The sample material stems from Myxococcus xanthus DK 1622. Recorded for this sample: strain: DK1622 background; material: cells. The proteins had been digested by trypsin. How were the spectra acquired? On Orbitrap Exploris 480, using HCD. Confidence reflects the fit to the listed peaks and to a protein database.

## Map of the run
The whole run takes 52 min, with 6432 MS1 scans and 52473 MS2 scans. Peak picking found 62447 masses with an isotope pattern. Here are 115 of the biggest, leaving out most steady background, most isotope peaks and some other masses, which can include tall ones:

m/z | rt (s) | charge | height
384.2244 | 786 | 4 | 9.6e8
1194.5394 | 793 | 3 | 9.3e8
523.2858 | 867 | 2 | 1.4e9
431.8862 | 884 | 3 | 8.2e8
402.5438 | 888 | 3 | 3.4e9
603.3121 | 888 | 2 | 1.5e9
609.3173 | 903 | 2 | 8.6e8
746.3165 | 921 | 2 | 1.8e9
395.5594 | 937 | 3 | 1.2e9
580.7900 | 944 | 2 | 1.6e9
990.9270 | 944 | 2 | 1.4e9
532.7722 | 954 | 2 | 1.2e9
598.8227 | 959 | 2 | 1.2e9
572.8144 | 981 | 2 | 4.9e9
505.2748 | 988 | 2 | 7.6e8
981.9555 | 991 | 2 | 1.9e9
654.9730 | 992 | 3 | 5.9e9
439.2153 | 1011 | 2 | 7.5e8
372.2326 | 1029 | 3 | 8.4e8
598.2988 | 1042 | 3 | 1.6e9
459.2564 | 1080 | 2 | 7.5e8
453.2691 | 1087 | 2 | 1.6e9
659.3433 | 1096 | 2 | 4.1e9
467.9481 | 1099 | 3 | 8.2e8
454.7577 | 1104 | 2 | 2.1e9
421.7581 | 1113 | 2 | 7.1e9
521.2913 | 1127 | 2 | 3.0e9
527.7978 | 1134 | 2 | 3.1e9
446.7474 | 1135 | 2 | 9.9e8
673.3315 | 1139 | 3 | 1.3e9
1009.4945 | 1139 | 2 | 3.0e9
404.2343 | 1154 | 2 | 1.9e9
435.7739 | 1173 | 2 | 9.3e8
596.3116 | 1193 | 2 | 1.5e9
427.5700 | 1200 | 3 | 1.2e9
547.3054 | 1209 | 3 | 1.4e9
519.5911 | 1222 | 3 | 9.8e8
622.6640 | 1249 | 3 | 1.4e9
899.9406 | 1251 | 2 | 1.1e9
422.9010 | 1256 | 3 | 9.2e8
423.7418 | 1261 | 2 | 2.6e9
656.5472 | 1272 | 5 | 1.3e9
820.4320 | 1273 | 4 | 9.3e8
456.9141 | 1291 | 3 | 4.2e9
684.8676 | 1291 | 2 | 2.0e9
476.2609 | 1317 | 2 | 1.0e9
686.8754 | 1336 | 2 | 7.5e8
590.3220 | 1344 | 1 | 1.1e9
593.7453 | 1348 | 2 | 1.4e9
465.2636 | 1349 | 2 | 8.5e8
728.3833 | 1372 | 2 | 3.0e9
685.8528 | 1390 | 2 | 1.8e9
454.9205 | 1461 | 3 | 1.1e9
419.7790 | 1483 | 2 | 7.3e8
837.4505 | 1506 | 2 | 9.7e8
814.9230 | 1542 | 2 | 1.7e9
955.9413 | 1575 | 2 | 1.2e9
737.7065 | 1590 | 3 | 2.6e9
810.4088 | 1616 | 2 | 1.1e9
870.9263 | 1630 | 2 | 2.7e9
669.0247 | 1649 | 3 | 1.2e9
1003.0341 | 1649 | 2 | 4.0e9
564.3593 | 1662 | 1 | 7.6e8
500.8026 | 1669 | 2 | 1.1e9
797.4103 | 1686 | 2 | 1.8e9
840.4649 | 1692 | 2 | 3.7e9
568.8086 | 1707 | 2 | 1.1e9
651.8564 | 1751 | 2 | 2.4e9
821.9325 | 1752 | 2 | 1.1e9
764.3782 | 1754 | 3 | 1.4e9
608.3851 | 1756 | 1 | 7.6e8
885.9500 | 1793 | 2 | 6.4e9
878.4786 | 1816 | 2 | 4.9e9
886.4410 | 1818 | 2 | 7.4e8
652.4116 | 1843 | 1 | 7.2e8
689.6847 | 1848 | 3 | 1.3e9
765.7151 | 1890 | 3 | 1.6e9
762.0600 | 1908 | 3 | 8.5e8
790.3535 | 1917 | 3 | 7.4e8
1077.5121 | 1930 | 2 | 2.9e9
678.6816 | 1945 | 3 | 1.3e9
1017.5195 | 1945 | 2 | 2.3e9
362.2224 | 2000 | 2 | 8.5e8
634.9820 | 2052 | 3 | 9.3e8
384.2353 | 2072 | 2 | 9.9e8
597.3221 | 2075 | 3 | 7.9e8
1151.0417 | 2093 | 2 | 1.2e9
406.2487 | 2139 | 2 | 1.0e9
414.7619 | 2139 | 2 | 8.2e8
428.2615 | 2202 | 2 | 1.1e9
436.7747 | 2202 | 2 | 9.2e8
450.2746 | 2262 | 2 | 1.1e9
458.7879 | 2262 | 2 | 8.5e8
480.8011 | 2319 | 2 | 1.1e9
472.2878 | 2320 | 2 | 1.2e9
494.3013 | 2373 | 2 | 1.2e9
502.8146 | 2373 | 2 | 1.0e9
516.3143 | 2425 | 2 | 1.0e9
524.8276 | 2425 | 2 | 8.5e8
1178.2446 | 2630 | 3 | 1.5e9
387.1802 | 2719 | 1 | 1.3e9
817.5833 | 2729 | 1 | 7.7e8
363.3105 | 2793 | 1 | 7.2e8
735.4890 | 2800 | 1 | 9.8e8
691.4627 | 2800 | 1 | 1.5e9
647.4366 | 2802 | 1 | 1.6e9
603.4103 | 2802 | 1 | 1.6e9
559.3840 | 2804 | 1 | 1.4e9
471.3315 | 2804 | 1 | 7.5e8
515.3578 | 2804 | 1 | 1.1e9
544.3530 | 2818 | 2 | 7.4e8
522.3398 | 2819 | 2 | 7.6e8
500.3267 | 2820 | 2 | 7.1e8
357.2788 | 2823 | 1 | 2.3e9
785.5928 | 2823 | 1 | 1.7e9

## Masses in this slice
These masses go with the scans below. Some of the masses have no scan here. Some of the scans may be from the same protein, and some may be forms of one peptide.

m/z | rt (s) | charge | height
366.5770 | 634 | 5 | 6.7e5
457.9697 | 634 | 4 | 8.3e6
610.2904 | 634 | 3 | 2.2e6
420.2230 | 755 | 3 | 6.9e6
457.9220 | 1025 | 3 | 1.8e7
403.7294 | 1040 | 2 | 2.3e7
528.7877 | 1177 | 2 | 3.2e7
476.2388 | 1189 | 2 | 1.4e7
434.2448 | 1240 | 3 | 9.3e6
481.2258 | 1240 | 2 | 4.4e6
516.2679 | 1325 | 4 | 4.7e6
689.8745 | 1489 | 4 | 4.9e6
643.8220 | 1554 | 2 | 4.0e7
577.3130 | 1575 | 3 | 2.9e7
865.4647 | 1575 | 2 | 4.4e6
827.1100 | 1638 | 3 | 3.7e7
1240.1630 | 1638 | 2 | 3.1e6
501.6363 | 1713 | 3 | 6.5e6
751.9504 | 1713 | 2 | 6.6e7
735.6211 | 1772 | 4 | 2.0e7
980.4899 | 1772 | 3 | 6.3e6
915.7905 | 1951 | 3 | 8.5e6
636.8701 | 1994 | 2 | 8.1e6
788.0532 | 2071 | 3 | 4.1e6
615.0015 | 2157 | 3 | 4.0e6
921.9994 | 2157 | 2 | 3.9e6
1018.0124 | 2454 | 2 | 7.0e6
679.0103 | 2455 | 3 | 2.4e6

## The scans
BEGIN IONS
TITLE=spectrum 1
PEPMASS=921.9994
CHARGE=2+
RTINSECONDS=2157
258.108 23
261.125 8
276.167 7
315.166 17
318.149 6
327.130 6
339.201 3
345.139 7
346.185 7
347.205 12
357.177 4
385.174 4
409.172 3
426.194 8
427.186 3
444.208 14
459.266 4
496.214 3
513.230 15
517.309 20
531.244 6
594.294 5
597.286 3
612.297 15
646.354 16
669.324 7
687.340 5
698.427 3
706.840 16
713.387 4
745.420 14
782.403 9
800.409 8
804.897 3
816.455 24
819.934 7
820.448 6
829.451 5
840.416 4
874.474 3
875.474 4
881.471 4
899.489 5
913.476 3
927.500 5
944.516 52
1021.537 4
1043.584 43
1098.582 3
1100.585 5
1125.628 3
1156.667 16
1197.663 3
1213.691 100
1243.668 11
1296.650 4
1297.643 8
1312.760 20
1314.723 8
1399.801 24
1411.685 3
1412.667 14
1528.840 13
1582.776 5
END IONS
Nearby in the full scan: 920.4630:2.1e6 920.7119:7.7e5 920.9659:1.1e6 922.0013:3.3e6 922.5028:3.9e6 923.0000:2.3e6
Possible sequences:
  SVQESVGLVQAVEGLATR: near certain, 99%
From: Chemotaxis protein (HNV28_22430, A0A7Y4IL09)
Fragment assignments:
258.108  internal-QE
276.167  y2
315.166  b3
327.130  internal-QES-H2O
345.139  internal-QES
347.205  y3
357.177  internal-VQE
426.194  b4-H2O
427.186  b4-NH3
444.208  b4
513.230  b5-H2O
517.309  y5
531.244  b5
612.297  b6-H2O
646.354  y6
669.324  b7-H2O
687.340  b7
745.420  y7
782.403  b8-H2O
800.409  b8
816.455  y8
819.934  y16-H2O 2+
820.448  y16-NH3 2+
881.471  b9-H2O
899.489  b9
913.476  p-NH3 2+
927.500  y9-NH3
944.516  y9
1043.584  y10
1098.582  b11
1156.667  y11
1197.663  b12
1213.691  y12
1312.760  y13
1399.801  y14
1528.840  y15

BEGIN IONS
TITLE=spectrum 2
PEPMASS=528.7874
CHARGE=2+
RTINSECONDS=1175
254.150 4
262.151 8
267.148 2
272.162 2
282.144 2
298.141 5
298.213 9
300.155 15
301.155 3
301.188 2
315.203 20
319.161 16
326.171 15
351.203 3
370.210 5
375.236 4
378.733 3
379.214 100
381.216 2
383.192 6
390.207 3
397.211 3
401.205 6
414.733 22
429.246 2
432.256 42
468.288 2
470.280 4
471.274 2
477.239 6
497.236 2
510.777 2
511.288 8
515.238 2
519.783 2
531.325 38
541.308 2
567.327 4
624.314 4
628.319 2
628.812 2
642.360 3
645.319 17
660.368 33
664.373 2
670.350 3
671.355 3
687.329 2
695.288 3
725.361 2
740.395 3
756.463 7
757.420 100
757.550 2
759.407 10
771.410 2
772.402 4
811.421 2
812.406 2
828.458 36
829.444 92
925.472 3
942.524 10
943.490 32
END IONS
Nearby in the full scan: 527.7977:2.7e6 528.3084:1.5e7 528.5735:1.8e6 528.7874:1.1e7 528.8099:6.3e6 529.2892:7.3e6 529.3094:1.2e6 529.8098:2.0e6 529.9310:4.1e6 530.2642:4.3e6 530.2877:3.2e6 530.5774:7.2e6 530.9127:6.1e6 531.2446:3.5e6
Possible sequences:
  LDAPEVGISR: near certain, 99%
From: Pyruvate carboxylase (pyc, Q1D5L2)
Fragment assignments:
262.151  y2
272.162  a3
282.144  b3-H2O
298.141  internal-APE
300.155  b3
326.171  internal-PEV
370.210  y7-H2O 2+
375.236  y3
379.214  y7 2+
383.192  internal-PEVG
397.211  b4
414.733  y8 2+
432.256  y4
519.783  p-H2O 2+
531.325  y5
642.360  y6-H2O
660.368  y6
740.395  y7-NH3
757.420  y7
828.458  y8
925.472  y9-H2O
943.490  y9
Probably co-isolated: IIAIDTNPAK/2 at m/z 528.31, with b3 298.213, y3 315.203, y4 429.246, y6 645.319, y8 829.444, y9 942.524

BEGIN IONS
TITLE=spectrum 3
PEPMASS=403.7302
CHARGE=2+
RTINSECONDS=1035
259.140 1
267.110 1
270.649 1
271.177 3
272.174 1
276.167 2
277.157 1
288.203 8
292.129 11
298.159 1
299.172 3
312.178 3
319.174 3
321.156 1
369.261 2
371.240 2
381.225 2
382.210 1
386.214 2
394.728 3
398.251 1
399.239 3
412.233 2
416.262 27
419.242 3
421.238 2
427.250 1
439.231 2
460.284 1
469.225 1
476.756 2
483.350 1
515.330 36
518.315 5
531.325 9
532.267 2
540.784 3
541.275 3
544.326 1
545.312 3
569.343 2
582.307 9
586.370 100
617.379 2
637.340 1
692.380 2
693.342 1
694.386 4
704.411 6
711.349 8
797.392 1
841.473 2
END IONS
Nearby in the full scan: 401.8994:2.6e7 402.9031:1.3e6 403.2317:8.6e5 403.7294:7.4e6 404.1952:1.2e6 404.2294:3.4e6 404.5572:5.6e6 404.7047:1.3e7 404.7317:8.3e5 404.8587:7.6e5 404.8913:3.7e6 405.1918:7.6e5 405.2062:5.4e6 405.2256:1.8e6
Possible sequences:
  GYAVQLR: very likely, 95%
From: Pyruvate carboxylase (pyc, Q1D5L2)
Fragment assignments:
271.177  y2-NH3
288.203  y2
292.129  b3
299.172  internal-AVQ
394.728  p-H2O 2+
398.251  y3-H2O
399.239  y3-NH3
416.262  y3
515.330  y4
569.343  y5-NH3
586.370  y5

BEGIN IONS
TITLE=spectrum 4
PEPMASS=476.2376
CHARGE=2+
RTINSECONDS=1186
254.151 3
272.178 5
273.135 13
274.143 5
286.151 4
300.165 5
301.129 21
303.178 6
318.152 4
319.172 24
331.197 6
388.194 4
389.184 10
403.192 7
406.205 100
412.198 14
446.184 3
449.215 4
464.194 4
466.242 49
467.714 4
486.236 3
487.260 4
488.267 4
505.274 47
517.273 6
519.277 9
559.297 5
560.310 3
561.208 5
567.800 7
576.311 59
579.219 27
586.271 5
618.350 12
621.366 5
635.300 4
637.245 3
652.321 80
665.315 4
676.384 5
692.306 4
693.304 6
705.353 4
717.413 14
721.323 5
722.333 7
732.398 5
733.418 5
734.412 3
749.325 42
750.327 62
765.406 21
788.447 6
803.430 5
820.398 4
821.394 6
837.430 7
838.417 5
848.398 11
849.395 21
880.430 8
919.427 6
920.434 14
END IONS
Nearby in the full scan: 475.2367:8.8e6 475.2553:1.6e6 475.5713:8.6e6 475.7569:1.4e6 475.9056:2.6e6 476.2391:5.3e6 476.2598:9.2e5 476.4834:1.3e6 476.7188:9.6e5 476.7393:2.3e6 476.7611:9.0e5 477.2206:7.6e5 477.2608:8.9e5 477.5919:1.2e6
Possible sequences:
  ADIWYQR: near certain, 99%
From: Non-haem dioxygenase N-terminal domain-containing protein (MXAN_3878, Q1D5L5)
Fragment assignments:
286.151  y2-NH3
303.178  y2
318.152  y4-NH3 2+
449.215  y3-NH3
466.242  y3
486.236  b4
635.300  y4-NH3
652.321  y4
765.406  y5
880.430  y6
Probably co-isolated: HYYDIGVAVSGSR/3 at m/z 475.24, with b2 301.129, y3 319.172, y4 406.205, b3 464.194, y5 505.274, y6 576.311, b4 579.219, b5 692.306, y8 732.398, b6 749.325, b7 848.398, b8 919.427

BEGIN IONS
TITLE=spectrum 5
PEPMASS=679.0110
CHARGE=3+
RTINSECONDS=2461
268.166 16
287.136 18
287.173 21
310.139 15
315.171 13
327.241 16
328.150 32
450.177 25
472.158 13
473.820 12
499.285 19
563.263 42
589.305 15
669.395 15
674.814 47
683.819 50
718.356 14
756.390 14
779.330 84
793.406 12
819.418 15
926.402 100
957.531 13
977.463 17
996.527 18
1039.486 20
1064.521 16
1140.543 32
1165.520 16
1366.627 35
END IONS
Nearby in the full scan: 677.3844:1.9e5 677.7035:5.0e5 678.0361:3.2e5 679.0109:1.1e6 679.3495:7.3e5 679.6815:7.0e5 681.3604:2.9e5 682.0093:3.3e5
Possible sequences:
  GSAVALGLPETLFTDLC(cam)DR: near certain, 99%
From: Non-haem dioxygenase N-terminal domain-containing protein (MXAN_3878, Q1D5L5)
Fragment assignments:
268.166  internal-GLP
287.173  a4
310.139  internal-PET-H2O
315.171  b4
328.150  internal-PET
450.177  y3
499.285  b6
563.263  y4
669.395  b8
674.814  y11-H2O 2+
683.819  y11 2+
779.330  y6
926.402  y7
996.527  b11
1039.486  y8
1140.543  y9
1366.627  y11

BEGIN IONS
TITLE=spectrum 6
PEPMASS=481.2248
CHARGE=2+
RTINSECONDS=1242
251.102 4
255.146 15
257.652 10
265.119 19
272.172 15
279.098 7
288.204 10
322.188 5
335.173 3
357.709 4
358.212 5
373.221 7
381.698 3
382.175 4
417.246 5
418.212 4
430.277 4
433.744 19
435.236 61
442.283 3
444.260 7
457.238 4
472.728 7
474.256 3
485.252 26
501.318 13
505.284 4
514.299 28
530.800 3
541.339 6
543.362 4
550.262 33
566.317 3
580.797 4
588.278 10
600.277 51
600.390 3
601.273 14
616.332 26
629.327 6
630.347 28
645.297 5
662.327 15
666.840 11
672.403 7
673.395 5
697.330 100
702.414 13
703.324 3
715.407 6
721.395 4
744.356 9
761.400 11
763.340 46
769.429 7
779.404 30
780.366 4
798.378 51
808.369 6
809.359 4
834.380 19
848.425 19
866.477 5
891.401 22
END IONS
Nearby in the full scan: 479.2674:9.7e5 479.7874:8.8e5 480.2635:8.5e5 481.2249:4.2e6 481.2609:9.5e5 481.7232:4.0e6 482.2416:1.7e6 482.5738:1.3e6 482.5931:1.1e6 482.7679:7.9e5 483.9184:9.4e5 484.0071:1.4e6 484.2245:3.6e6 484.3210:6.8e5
Possible sequences:
  YTFDYPR: near certain, 99%
From: Uncharacterized protein (MXAN_5685, Q1D0K0)
Fragment assignments:
255.146  y2-NH3
265.119  b2
272.172  y2
418.212  y3-NH3
435.236  y3
550.262  y4
697.330  y5
780.366  y6-H2O
798.378  y6

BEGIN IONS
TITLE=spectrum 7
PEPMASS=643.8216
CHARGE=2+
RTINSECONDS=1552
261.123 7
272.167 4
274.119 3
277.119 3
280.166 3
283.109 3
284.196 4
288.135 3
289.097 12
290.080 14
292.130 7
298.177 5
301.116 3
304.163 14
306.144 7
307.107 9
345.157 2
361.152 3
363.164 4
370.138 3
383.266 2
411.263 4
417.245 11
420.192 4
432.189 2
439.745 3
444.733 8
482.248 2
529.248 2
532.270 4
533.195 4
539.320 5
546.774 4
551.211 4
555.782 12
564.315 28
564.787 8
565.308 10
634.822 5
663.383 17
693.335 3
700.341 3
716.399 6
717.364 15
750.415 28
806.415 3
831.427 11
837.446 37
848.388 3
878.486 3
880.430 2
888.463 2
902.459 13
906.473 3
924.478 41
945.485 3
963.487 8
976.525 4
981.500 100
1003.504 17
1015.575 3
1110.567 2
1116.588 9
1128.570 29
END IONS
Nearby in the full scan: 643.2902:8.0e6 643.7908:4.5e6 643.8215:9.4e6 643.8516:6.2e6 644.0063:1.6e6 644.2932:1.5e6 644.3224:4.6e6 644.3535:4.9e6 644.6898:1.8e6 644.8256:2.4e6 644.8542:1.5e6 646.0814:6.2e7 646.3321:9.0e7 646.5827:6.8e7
Possible sequences:
  SAFGSSSVFLER: near certain, 99%
From: Pyruvate carboxylase (pyc, Q1D5L2)
Fragment assignments:
274.119  internal-FGS-H2O
288.135  b3-H2O
292.130  internal-FGS
304.163  y2
306.144  b3
345.157  b4-H2O
363.164  b4
417.245  y3
432.189  b5-H2O
482.248  y9-H2O 2+
555.782  y10-H2O 2+
564.315  y4
564.787  y10 2+
634.822  p-H2O 2+
663.383  y5
750.415  y6
837.446  y7
906.473  y8-H2O
924.478  y8
963.487  y9-H2O
981.500  y9
1110.567  y10-H2O
1128.570  y10
Probably co-isolated: AVLTADAIIDER/2 at m/z 643.85, with b3 284.196, y4 532.270, y6 716.399, y8 902.459, y9 1003.504, y10 1116.588

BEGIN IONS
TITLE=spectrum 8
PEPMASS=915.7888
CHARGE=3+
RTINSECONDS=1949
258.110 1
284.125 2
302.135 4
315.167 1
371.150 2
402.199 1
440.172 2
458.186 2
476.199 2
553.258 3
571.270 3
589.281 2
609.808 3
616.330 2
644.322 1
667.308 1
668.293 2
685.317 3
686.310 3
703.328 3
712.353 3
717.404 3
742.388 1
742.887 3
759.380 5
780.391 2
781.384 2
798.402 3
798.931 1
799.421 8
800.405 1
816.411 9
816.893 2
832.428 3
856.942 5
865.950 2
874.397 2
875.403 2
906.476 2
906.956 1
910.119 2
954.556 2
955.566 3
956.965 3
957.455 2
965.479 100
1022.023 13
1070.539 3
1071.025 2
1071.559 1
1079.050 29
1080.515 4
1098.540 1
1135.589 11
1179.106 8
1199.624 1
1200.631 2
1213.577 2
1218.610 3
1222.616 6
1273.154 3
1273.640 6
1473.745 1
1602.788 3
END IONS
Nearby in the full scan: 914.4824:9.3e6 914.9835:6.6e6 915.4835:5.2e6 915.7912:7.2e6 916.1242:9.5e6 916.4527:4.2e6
Possible sequences:
  AETSSLNIPTVDLADLASDDSARVER: near certain, 99%
From: Non-haem dioxygenase N-terminal domain-containing protein (MXAN_3878, Q1D5L5)
Fragment assignments:
284.125  b3-H2O
302.135  b3
315.167  internal-SLN
371.150  b4-H2O
402.199  internal-SSLN
458.186  b5-H2O
476.199  b5
553.258  y10 2+
571.270  b6-H2O
589.281  b6
609.808  y11 2+
685.317  b7-H2O
686.310  b7-NH3
703.328  b7
717.404  y6
759.380  y14 2+
798.402  b8-H2O
816.411  b8
816.893  y15 2+
832.428  y7
910.119  p-NH3 3+
956.965  y18-NH3 2+
965.479  y18 2+
1022.023  y19 2+
1070.539  y20-NH3 2+
1079.050  y20 2+
1135.589  y21 2+
1179.106  y22 2+
1218.610  y11
1222.616  y23 2+
1273.154  y24 2+

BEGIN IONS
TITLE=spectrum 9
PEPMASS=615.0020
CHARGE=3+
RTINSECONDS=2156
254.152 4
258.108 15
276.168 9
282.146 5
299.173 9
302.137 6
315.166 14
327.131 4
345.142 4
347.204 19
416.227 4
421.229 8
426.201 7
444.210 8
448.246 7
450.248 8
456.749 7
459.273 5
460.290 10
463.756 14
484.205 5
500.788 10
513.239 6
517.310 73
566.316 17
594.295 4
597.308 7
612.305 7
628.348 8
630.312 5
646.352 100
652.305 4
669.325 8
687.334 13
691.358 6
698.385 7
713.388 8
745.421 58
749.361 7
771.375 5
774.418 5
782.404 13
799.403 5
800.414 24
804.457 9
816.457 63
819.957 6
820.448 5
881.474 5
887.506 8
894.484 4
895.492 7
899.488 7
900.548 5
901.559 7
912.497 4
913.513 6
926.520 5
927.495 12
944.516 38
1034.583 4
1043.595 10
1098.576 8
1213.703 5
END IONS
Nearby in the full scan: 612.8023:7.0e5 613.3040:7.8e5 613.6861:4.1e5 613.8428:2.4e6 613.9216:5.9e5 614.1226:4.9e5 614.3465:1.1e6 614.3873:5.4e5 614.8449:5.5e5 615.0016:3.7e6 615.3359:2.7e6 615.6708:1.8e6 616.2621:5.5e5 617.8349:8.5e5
The same neutral mass as scan 1, in a different charge state and at about the same time. The peaks in common include that scan's y3, y5, y6, y7, y8, y9, y10 and y12.
Possible sequences:
  SVQESVGLVQAVEGLATR: near certain, 99%
From: Chemotaxis protein (HNV28_22430, A0A7Y4IL09)
Fragment assignments:
258.108  internal-QE
276.168  y2
299.173  internal-VQA
315.166  b3
327.131  internal-QES-H2O
345.142  internal-QES
347.204  y3
426.201  b4-H2O
444.210  b4
460.290  y4
463.756  y9-H2O 2+
513.239  b5-H2O
517.310  y5
612.305  b6-H2O
628.348  y6-H2O
630.312  b6
646.352  y6
669.325  b7-H2O
687.334  b7
745.421  y7
782.404  b8-H2O
800.414  b8
816.457  y8
819.957  y16-H2O 2+
820.448  y16-NH3 2+
881.474  b9-H2O
899.488  b9
926.520  y9-H2O
927.495  y9-NH3
944.516  y9
1043.595  y10
1098.576  b11
1213.703  y12

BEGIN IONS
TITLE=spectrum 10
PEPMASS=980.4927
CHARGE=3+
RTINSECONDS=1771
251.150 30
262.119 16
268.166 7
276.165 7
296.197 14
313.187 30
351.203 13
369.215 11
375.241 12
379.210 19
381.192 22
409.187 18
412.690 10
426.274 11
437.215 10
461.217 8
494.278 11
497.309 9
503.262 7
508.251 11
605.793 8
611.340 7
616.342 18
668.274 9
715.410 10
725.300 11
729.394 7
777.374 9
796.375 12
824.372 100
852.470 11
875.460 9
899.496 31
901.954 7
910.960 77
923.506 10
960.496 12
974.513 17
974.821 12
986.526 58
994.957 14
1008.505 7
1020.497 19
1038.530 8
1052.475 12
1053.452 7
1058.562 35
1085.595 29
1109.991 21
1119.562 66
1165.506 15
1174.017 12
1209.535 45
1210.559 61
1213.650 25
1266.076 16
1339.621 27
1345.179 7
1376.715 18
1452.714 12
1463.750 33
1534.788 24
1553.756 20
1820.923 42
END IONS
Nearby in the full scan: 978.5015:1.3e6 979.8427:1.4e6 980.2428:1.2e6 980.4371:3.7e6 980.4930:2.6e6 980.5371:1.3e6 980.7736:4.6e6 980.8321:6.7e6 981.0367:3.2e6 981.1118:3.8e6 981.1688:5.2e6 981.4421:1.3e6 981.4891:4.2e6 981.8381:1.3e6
Possible sequences:
  HLADAC(cam)GVPVVPGITLEGDDAHVLEQAR: near certain, 99%
From: Pyruvate carboxylase (pyc, Q1D5L2)
Fragment assignments:
251.150  b2
268.166  internal-PGI
296.197  internal-VPV
369.215  internal-PGIT
412.690  b8 2+
437.215  b4
461.217  b9 2+
503.262  y4
508.251  b5
605.793  y11 2+
611.340  internal-PGITLE
616.342  y5
668.274  b6
715.410  y6
725.300  b7
777.374  y14 2+
796.375  a8
824.372  b8
852.470  y7
901.954  y17-H2O 2+
910.960  y17 2+
923.506  y8
960.496  y18 2+
974.821  p-NH3 3+
1020.497  b10
1038.530  y9
1058.562  y20 2+
1119.562  b11
1339.621  y12
1345.179  y26 2+
1452.714  y13
1553.756  y14
1820.923  y17
Probably co-isolated: VVNIASYQVSPNDVVSIR/2 at m/z 980.53, with b3 313.187, b4 426.274, b5 497.309, b8 875.460, y8 899.496, y9 986.526, y10 1085.595, y11 1213.650, y12 1376.715, y13 1463.750, y14 1534.788

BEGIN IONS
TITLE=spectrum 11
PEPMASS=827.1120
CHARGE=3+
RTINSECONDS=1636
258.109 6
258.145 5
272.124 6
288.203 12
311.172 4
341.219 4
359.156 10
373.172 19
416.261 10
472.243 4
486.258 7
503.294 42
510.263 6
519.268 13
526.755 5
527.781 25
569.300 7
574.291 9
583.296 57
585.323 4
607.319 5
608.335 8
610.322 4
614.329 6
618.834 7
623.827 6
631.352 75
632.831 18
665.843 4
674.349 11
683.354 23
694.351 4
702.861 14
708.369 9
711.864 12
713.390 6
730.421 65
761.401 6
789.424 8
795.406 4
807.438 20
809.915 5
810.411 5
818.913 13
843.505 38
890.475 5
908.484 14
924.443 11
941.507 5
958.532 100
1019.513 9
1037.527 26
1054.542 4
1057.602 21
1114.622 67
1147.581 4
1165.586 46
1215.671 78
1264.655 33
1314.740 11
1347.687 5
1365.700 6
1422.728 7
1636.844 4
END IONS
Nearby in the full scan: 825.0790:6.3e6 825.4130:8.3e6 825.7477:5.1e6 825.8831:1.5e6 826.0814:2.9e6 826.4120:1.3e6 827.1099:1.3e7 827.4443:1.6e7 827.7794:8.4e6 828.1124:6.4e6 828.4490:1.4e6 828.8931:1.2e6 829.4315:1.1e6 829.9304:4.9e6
Possible sequences:
  LQVEHTVTEQVTGVDLVQSQLR: near certain, 99%
From: Pyruvate carboxylase (pyc, Q1D5L2)
Fragment assignments:
258.109  internal-EQ
258.145  internal-VTG
272.124  internal-GVD
288.203  y2
341.219  b3
359.156  internal-TEQ
373.172  internal-TGVD
416.261  y3
503.294  y4
510.263  b9-H2O 2+
519.268  b9 2+
574.291  b10-H2O 2+
583.296  b10 2+
607.319  b5
608.335  y11 2+
614.329  y5-NH3
623.827  b11-H2O 2+
631.352  y5
632.831  b11 2+
674.349  b12-H2O 2+
683.354  b12 2+
702.861  b13-H2O 2+
708.369  b6
711.864  b13 2+
713.390  y6-NH3
730.421  y6
761.401  b14 2+
789.424  b7-H2O
807.438  b7
809.915  b15-H2O 2+
810.411  b15-H2O 2+ isotope
818.913  b15 2+
843.505  y7
890.475  b8-H2O
908.484  b8
941.507  y8-NH3
958.532  y8
1019.513  b9-H2O
1037.527  b9
1057.602  y9
1114.622  y10
1147.581  b10-H2O
1165.586  b10
1215.671  y11
1264.655  b11
1314.740  y12
1347.687  b12-H2O
1365.700  b12
1422.728  b13

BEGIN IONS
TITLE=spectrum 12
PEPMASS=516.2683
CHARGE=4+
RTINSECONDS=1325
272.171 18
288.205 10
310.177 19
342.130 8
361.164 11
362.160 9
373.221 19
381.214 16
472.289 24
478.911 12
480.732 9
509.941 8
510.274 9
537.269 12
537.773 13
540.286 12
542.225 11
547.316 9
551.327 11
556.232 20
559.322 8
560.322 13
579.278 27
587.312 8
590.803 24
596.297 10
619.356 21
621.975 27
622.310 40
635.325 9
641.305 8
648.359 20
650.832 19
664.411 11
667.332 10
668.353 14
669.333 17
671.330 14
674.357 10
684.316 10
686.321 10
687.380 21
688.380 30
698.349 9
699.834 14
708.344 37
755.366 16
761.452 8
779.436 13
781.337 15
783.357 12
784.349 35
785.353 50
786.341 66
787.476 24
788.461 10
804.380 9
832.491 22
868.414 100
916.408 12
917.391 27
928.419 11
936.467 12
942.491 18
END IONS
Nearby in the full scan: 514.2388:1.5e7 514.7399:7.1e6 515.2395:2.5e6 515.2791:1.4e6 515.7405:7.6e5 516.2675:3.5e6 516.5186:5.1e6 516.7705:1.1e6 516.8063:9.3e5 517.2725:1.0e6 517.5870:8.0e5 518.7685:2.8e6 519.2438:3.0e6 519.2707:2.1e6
Possible sequences:
  VVKPEDVDTHYDLGIAYK: near certain, 99%
From: TPR domain protein (MXAN_5766, Q1D0C0)
Fragment assignments:
310.177  y2
342.130  internal-PED
381.214  y3
540.286  y9 2+
551.327  y5
579.278  y15 3+
590.803  y10 2+
621.975  y16 3+
622.310  y16 3+ isotope
664.411  y6
668.353  b6
699.834  b12 2+
755.366  y13 2+
779.436  y7
868.414  y15 2+
942.491  y8

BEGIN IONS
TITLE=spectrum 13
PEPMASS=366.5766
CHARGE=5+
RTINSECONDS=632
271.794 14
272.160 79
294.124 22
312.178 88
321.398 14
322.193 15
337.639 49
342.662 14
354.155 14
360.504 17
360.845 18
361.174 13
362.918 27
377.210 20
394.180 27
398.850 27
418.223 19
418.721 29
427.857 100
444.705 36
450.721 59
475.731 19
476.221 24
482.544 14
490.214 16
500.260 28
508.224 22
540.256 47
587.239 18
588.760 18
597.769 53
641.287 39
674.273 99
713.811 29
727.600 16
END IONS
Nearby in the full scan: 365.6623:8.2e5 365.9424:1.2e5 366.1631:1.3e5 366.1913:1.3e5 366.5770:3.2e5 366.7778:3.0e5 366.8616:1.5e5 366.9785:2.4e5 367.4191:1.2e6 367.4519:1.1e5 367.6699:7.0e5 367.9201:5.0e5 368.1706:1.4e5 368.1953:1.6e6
Possible sequences:
  TVAIYSDEDRTHEHR: near certain, 99%
From: Pyruvate carboxylase (pyc, Q1D5L2)
Fragment assignments:
272.160  b3
312.178  y2
360.504  y8 3+
398.850  y9 3+
418.223  y6 2+
427.857  y10 3+
475.731  y7 2+
540.256  y8 2+
588.760  y9-H2O 2+
597.769  y9 2+
641.287  y10 2+
713.811  y11-H2O 2+

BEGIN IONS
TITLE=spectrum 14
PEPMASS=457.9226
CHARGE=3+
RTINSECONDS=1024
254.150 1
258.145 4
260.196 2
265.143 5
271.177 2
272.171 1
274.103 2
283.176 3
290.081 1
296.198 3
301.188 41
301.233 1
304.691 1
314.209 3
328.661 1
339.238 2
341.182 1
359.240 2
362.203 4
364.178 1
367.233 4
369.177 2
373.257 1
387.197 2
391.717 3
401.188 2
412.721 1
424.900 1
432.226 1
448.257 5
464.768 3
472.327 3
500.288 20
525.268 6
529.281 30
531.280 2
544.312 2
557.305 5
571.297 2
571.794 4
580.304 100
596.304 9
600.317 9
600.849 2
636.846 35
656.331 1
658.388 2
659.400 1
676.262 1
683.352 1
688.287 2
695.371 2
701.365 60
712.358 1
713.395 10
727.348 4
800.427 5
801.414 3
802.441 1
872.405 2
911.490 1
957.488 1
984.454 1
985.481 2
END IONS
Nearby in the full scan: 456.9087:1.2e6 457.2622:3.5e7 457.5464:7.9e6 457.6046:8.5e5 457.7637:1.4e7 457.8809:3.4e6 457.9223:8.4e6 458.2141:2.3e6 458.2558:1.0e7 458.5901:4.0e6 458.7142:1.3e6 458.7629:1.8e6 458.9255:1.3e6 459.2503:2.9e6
Possible sequences:
  VLC(cam)ANRGEIAIR: near certain, 99%
From: Pyruvate carboxylase (pyc, Q1D5L2)
Fragment assignments:
271.177  y2-NH3
301.188  y5 2+
359.240  y3
424.900  y11 3+
464.768  y8 2+
472.327  y4
500.288  y9 2+
571.297  y10-H2O 2+
571.794  y10-NH3 2+
580.304  y10 2+
636.846  y11 2+
658.388  y6
Probably co-isolated: ADSIEC(cam)VAYSQK/3 at m/z 457.55, with b3 274.103, y3 362.203, y4 525.268, y5 596.304, b6 676.262, y6 695.371

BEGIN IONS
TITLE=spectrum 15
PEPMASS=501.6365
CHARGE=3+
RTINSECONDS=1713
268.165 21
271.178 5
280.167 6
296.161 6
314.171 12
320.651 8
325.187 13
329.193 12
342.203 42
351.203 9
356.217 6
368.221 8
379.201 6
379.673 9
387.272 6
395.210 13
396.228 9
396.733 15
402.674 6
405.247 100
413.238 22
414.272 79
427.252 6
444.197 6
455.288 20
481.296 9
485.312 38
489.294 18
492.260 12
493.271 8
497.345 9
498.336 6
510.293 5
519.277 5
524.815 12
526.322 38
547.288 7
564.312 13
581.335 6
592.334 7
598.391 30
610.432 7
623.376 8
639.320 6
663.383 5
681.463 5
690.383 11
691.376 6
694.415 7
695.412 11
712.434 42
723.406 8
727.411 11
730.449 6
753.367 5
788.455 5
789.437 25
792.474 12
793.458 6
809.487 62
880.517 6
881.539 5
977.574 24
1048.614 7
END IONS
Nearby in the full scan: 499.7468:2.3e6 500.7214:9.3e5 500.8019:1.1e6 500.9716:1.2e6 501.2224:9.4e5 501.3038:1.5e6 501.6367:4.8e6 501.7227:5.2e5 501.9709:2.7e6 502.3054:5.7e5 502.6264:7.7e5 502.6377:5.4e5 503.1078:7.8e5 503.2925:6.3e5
Possible sequences:
  VIEIAPAPNLAPAVK: near certain, 99%
From: Pyruvate carboxylase (pyc, Q1D5L2)
Fragment assignments:
268.165  internal-PAV
296.161  internal-EIA-H2O
314.171  internal-EIA
325.187  internal-PNL
342.203  b3
356.217  internal-IEI
396.733  y8-NH3 2+
405.247  y8 2+
414.272  y4
427.252  internal-IEIA
455.288  b4
485.312  y5
489.294  y10 2+
524.815  y11 2+
526.322  b5
564.312  internal-PAPNLA
598.391  y6
623.376  b6
694.415  b7
695.412  y7-NH3
712.434  y7
809.487  y8
880.517  y9
977.574  y10
1048.614  y11

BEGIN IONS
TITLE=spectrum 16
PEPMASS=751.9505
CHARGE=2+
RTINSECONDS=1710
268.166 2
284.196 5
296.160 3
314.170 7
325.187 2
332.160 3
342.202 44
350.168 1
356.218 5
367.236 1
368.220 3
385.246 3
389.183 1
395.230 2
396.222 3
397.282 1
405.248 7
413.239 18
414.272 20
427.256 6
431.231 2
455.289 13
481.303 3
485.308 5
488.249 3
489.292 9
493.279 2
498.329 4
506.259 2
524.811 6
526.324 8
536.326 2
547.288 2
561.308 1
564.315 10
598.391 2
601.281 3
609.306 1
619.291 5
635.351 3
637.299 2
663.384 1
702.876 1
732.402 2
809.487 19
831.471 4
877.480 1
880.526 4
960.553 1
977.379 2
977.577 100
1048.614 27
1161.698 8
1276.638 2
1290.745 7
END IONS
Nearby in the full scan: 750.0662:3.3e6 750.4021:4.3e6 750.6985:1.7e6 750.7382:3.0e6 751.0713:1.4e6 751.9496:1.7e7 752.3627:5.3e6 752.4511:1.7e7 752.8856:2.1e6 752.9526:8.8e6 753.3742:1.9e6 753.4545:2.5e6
The same neutral mass as scan 15, in a different charge state and at about the same time. Shared peaks include scan 15's y6, y8, y8 2+, y9, y10, y10 2+, y11 and y11 2+.
Possible sequences:
  VIEIAPAPNLAPAVK: near certain, 99%
From: Pyruvate carboxylase (pyc, Q1D5L2)
Fragment assignments:
268.166  internal-PAV
296.160  internal-EIA-H2O
314.170  internal-EIA
325.187  internal-PNL
342.202  b3
356.218  internal-IEI
396.222  internal-APNL
405.248  y8 2+
414.272  y4
427.256  internal-IEIA
455.289  b4
485.308  y5
489.292  y10 2+
493.279  internal-PAPNL
498.329  a5
524.811  y11 2+
526.324  b5
564.315  internal-PAPNLA
598.391  y6
809.487  y8
880.526  y9
960.553  y10-NH3
977.577  y10
1048.614  y11
1161.698  y12
1290.745  y13

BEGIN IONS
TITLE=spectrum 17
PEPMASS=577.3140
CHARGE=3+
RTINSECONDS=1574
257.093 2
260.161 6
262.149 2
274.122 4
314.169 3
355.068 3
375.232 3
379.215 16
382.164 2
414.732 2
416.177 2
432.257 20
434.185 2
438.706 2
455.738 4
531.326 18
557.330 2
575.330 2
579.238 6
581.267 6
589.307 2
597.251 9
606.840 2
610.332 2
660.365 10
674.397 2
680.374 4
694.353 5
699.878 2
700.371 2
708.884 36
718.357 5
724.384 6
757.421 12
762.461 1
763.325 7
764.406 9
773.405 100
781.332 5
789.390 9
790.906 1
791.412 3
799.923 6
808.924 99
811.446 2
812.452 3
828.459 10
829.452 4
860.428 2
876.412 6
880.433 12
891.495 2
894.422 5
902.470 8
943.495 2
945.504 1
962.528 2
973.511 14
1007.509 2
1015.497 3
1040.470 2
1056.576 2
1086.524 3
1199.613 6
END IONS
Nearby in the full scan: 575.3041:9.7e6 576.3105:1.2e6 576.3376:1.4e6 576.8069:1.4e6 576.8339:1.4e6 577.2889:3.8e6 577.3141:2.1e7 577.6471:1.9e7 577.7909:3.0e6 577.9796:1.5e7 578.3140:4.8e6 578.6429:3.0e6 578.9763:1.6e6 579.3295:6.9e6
Relative to scan 2, this peptide measures about 673.36 Da heavier. Recurring here: scan 2's y4, y5, y6, y7, y7 2+, y8, y8 2+ and y9. Moved by the same mass: that scan's b3 to 973.511 (b9 here).
Possible sequences:
  IAEGFRLDAPEVGISR: near certain, 99%
From: Pyruvate carboxylase (pyc, Q1D5L2)
Fragment assignments:
262.149  y2
314.169  b3
375.232  y3
379.215  y7 2+
414.732  y8 2+
432.257  y4
531.326  y5
606.840  y11 2+
660.365  y6
680.374  y12 2+
699.878  y13-H2O 2+
700.371  y13-NH3 2+
708.884  y13 2+
757.421  y7
764.406  y14-H2O 2+
773.405  y14 2+
799.923  y15-H2O 2+
808.924  y15 2+
828.459  y8
902.470  b8
943.495  y9
973.511  b9
1056.576  y10
1199.613  b11
Probably co-isolated: IC(cam)WLGYGER/2 at m/z 577.28, with b2 274.122, y5 581.267, y6 694.353, y7 880.433, y8 1040.470

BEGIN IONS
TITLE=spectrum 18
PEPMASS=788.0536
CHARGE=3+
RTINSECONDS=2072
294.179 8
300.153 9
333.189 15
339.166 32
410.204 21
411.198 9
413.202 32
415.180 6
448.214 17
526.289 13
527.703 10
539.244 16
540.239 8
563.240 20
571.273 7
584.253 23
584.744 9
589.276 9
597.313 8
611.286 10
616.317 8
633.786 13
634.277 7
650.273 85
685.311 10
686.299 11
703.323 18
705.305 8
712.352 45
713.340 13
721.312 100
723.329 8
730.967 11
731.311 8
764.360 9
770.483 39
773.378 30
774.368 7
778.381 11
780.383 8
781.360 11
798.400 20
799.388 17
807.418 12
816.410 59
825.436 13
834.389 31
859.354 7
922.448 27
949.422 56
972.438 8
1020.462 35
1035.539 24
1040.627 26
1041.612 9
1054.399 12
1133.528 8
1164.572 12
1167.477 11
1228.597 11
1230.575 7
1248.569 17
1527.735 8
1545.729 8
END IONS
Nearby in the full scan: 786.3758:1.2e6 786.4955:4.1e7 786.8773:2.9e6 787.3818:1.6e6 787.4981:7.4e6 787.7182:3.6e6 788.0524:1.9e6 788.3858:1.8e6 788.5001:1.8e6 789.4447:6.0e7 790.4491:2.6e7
Possible sequences:
  AETSSLNIPTVDLADLASDDSAR via the M+1 peak: near certain, 99%
From: Non-haem dioxygenase N-terminal domain-containing protein (MXAN_3878, Q1D5L5)
Fragment assignments:
300.153  internal-DLA
333.189  y3
413.202  internal-PTVD
415.180  internal-DLAD
448.214  y4
526.289  internal-PTVDL
563.240  y5
571.273  b6-H2O
589.276  b6
650.273  y6
685.311  b7-H2O
686.299  b7-NH3
703.323  b7
721.312  y7
764.360  y15-H2O 2+
773.378  y15 2+
798.400  b8-H2O
799.388  b8-NH3
816.410  b8
834.389  y8
949.422  y9
1020.462  y10
1133.528  y11
1228.597  b12
1230.575  y12-H2O
1248.569  y12
1527.735  b15
1545.729  y15

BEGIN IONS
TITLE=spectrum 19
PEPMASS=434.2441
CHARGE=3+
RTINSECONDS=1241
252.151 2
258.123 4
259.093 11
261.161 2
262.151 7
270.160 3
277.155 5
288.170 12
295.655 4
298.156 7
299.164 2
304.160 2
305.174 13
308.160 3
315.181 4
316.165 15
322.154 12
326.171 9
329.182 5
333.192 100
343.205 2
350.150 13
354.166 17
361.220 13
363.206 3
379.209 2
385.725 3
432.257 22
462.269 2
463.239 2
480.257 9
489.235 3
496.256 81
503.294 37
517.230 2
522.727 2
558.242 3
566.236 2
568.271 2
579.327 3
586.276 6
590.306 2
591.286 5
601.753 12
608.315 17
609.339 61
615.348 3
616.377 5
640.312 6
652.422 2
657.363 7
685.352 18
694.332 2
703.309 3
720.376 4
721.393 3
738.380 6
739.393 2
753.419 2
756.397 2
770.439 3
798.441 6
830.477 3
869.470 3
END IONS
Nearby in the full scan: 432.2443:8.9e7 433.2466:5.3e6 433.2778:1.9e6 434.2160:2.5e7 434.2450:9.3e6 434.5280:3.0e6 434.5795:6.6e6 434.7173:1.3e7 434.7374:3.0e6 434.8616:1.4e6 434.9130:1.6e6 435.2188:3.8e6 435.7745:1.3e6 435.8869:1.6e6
Possible sequences:
  AGVDKDVLAAVSR: near certain, 99%
From: Uncharacterized protein (MXAN_5685, Q1D0K0)
Fragment assignments:
252.151  y5 2+
262.151  y2
329.182  internal-AAVS
343.205  y3-H2O
361.220  y3
432.257  y4
503.294  y5
568.271  b6-H2O
586.276  b6
615.348  y12 2+
616.377  y6
685.352  b7
770.439  a8
798.441  b8
830.477  y8
869.470  b9

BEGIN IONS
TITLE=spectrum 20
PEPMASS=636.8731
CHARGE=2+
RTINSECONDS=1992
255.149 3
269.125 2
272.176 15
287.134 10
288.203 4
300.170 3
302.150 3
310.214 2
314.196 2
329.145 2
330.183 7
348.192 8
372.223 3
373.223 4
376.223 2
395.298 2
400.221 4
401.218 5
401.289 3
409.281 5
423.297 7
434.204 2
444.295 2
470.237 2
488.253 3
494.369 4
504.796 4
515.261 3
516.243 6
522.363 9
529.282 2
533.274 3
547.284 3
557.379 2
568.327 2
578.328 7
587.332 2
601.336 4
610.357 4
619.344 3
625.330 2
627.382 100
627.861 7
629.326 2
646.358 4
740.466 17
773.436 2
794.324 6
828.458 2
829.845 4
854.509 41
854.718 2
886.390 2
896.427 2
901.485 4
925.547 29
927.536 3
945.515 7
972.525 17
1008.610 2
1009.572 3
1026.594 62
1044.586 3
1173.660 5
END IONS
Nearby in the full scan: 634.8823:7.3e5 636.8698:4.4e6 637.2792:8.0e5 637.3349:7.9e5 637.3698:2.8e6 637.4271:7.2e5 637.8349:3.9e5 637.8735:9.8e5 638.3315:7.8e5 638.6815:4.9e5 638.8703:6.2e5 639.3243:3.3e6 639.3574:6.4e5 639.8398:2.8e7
Possible sequences:
  VFTANIPELLR: very likely, 90%
From: Uncharacterized protein (MXAN_5685, Q1D0K0)
Fragment assignments:
269.125  internal-TAN-H2O
287.134  internal-TAN
288.203  y2
314.196  y5 2+
330.183  b3-H2O
348.192  b3
400.221  internal-TANI
401.218  b4-H2O
401.289  y3
434.204  internal-FTAN
504.796  y9-H2O 2+
515.261  b5-H2O
516.243  b5-NH3
533.274  b5
578.328  y10-H2O 2+
587.332  y10 2+
610.357  y5-NH3
627.382  y5
627.861  p-H2O 2+
629.326  b6-NH3
646.358  b6
740.466  y6
854.509  y7
925.547  y8
1009.572  y9-NH3
1026.594  y9
1173.660  y10

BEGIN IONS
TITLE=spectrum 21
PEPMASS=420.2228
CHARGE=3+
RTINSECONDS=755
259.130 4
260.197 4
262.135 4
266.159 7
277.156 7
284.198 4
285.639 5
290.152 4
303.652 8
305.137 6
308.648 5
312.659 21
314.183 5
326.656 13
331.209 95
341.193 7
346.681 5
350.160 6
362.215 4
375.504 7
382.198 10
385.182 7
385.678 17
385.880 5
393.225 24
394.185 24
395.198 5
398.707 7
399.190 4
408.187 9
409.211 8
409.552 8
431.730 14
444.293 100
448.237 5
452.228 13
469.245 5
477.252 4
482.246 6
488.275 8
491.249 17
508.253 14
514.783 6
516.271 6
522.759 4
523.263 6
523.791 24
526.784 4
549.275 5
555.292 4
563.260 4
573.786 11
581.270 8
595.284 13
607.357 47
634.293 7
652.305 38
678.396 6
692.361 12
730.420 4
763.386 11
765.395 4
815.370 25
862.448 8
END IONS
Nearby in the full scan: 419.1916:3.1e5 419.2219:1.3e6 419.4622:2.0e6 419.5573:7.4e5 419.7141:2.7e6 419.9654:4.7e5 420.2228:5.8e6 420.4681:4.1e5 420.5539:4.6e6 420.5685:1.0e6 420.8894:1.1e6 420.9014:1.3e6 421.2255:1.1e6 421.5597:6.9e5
Possible sequences:
  HKADEAYLVGR: near certain, 99%
From: Pyruvate carboxylase (pyc, Q1D5L2)
Fragment assignments:
266.159  b2
277.156  internal-YL
314.183  y3-NH3
326.656  b6 2+
331.209  y3
408.187  b7 2+
444.293  y4
452.228  b4
563.260  b5-H2O
581.270  b5
607.357  y5
634.293  b6-H2O
652.305  b6
678.396  y6
815.370  b7
Probably co-isolated: NVAIVAHVDHGK/3 at m/z 420.57, with y3 341.193, y5 555.292, y7 763.386, y8 862.448

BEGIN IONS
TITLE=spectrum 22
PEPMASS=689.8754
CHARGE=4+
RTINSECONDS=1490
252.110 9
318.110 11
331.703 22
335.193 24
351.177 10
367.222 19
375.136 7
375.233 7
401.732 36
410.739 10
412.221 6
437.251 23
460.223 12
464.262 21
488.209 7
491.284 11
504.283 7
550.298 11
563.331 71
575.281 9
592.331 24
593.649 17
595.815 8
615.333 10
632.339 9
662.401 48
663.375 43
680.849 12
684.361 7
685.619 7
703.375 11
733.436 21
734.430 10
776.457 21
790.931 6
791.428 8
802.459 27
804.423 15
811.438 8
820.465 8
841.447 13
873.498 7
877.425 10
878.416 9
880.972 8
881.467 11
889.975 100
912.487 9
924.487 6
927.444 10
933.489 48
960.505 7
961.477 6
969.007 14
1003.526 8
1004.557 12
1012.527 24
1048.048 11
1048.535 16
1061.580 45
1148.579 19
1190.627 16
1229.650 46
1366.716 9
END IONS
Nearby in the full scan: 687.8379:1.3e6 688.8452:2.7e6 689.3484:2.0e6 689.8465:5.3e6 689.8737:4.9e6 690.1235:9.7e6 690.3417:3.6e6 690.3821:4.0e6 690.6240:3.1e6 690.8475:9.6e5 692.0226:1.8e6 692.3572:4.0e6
Possible sequences:
  HNVLVVASASPTLTHPSQLTAQELSR: near certain, 99%
From: Uncharacterized protein (MXAN_5685, Q1D0K0)
Fragment assignments:
252.110  b2
331.703  b6 2+
351.177  b3
367.222  b7 2+
375.233  y3
401.732  b8-H2O 2+
410.739  b8 2+
437.251  b9-H2O 2+
464.262  b4
504.283  y4
550.298  internal-PTLTH
563.331  b5
593.649  y16 3+
615.333  y11 2+
632.339  y5
662.401  b6
685.619  p-NH3 4+
703.375  y6
733.436  b7
790.931  y14 2+
791.428  y14 2+ isotope
802.459  b8-H2O
804.423  y7
820.465  b8
841.447  y15 2+
873.498  b9-H2O
880.972  y16-H2O 2+
881.467  y16-NH3 2+
889.975  y16 2+
924.487  y17-H2O 2+
933.489  y17 2+
960.505  y18-NH3 2+
969.007  y18 2+
1003.526  y19-H2O 2+
1012.527  y19 2+
1048.048  y20 2+
1229.650  y11
1366.716  y12
Probably co-isolated: GMEGLDLATGVSTK/2 at m/z 689.85, with b3 318.110, y3 335.193, b4 375.136, y5 491.284, y6 592.331, y8 776.457, y10 1004.557, y11 1061.580, y12 1190.627

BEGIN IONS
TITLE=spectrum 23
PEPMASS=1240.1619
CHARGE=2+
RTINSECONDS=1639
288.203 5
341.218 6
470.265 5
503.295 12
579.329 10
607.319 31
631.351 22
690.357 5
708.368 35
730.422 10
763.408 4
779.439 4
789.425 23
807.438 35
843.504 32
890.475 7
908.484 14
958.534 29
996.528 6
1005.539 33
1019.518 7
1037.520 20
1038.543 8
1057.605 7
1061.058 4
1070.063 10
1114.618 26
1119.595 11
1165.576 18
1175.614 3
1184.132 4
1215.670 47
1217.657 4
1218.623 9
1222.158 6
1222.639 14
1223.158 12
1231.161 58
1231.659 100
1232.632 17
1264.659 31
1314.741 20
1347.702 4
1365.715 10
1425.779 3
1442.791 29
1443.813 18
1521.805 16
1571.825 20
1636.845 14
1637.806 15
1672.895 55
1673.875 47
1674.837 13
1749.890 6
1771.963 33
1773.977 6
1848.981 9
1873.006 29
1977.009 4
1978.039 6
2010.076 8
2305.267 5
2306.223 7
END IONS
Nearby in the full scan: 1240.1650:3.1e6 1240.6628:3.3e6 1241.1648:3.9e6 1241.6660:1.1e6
The same neutral mass as scan 11, in a different charge state and at about the same time. Shared peaks include scan 11's y5, y6, y7, y8, y9, y10, y11 and y12.
Possible sequences:
  LQVEHTVTEQVTGVDLVQSQLR: near certain, 99%
From: Pyruvate carboxylase (pyc, Q1D5L2)
Fragment assignments:
288.203  y2
341.218  b3
470.265  b4
503.295  y4
579.329  a5
607.319  b5
631.351  y5
690.357  b6-H2O
708.368  b6
730.422  y6
779.439  a7
789.425  b7-H2O
807.438  b7
843.504  y7
890.475  b8-H2O
908.484  b8
958.534  y8
996.528  y18-H2O 2+
1005.539  y18 2+
1019.518  b9-H2O
1037.520  b9
1057.605  y9
1061.058  y19-H2O 2+
1070.063  y19 2+
1114.618  y10
1119.595  y20 2+
1165.576  b10
1215.670  y11
1231.161  p-H2O 2+
1231.659  p-NH3 2+
1264.659  b11
1314.741  y12
1347.702  b12-H2O
1365.715  b12
1425.779  y13-NH3
1442.791  y13
1521.805  b14
1571.825  y14
1636.845  b15
1672.895  y15
1749.890  b16
1771.963  y16
1848.981  b17
1873.006  y17
1977.009  b18
2010.076  y18

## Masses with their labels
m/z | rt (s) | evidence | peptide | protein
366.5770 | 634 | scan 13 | TVAIYSDEDRTHEHR | pyc
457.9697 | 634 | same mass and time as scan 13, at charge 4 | TVAIYSDEDRTHEHR | pyc
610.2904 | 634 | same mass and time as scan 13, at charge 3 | TVAIYSDEDRTHEHR | pyc
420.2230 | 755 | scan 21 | HKADEAYLVGR | pyc
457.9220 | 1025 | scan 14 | VLC(cam)ANRGEIAIR | pyc
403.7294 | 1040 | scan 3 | GYAVQLR | pyc
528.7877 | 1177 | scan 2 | LDAPEVGISR | pyc
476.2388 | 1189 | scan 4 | ADIWYQR | Non-haem dioxygenase N-terminal domain-containing protein (Q1D5L5)
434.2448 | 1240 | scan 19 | AGVDKDVLAAVSR | Uncharacterized protein (Q1D0K0)
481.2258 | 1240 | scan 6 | YTFDYPR | Uncharacterized protein (Q1D0K0)
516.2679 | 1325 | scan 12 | VVKPEDVDTHYDLGIAYK | TPR domain protein (Q1D0C0)
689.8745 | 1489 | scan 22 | HNVLVVASASPTLTHPSQLTAQELSR | Uncharacterized protein (Q1D0K0)
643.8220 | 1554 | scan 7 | SAFGSSSVFLER | pyc
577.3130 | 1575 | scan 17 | IAEGFRLDAPEVGISR | pyc
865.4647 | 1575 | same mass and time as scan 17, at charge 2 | IAEGFRLDAPEVGISR | pyc
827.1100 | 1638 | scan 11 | LQVEHTVTEQVTGVDLVQSQLR | pyc
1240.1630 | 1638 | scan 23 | LQVEHTVTEQVTGVDLVQSQLR | pyc
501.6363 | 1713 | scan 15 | VIEIAPAPNLAPAVK | pyc
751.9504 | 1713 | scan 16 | VIEIAPAPNLAPAVK | pyc
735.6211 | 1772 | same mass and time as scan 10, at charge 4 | HLADAC(cam)GVPVVPGITLEGDDAHVLEQAR | pyc
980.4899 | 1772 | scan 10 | HLADAC(cam)GVPVVPGITLEGDDAHVLEQAR | pyc
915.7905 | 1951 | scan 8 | AETSSLNIPTVDLADLASDDSARVER | Non-haem dioxygenase N-terminal domain-containing protein (Q1D5L5)
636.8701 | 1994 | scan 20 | VFTANIPELLR | Uncharacterized protein (Q1D0K0)
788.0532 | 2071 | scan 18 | AETSSLNIPTVDLADLASDDSAR via the M+1 peak | Non-haem dioxygenase N-terminal domain-containing protein (Q1D5L5)
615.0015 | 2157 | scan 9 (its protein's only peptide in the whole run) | SVQESVGLVQAVEGLATR | Chemotaxis protein (A0A7Y4IL09) (rests on one peptide)
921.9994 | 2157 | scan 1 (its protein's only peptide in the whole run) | SVQESVGLVQAVEGLATR | Chemotaxis protein (A0A7Y4IL09) (rests on one peptide)
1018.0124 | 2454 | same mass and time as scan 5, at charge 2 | GSAVALGLPETLFTDLC(cam)DR | Non-haem dioxygenase N-terminal domain-containing protein (Q1D5L5)
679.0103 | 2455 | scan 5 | GSAVALGLPETLFTDLC(cam)DR | Non-haem dioxygenase N-terminal domain-containing protein (Q1D5L5)

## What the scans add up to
- Scans 2, 3, 7, 10, 11, 13, 14, 15, 16, 17, 21 and 23: 10 peptides of Pyruvate carboxylase (pyc, Q1D5L2). These scans cover residues 9-20, 32-57, 126-153, 198-209, 246-260, 300-337 and 345-351 of its 1164 residues.
- Scans 4, 5, 8 and 18: 4 peptides of Non-haem dioxygenase N-terminal domain-containing protein (MXAN_3878, Q1D5L5). These scans cover residues 39-64, 115-121 and 197-215 of its 405 residues.
- Scans 6, 19, 20 and 22: 4 peptides of Uncharacterized protein (MXAN_5685, Q1D0K0). These scans cover residues 105-117, 158-168, 205-230 and 234-240 of its 275 residues.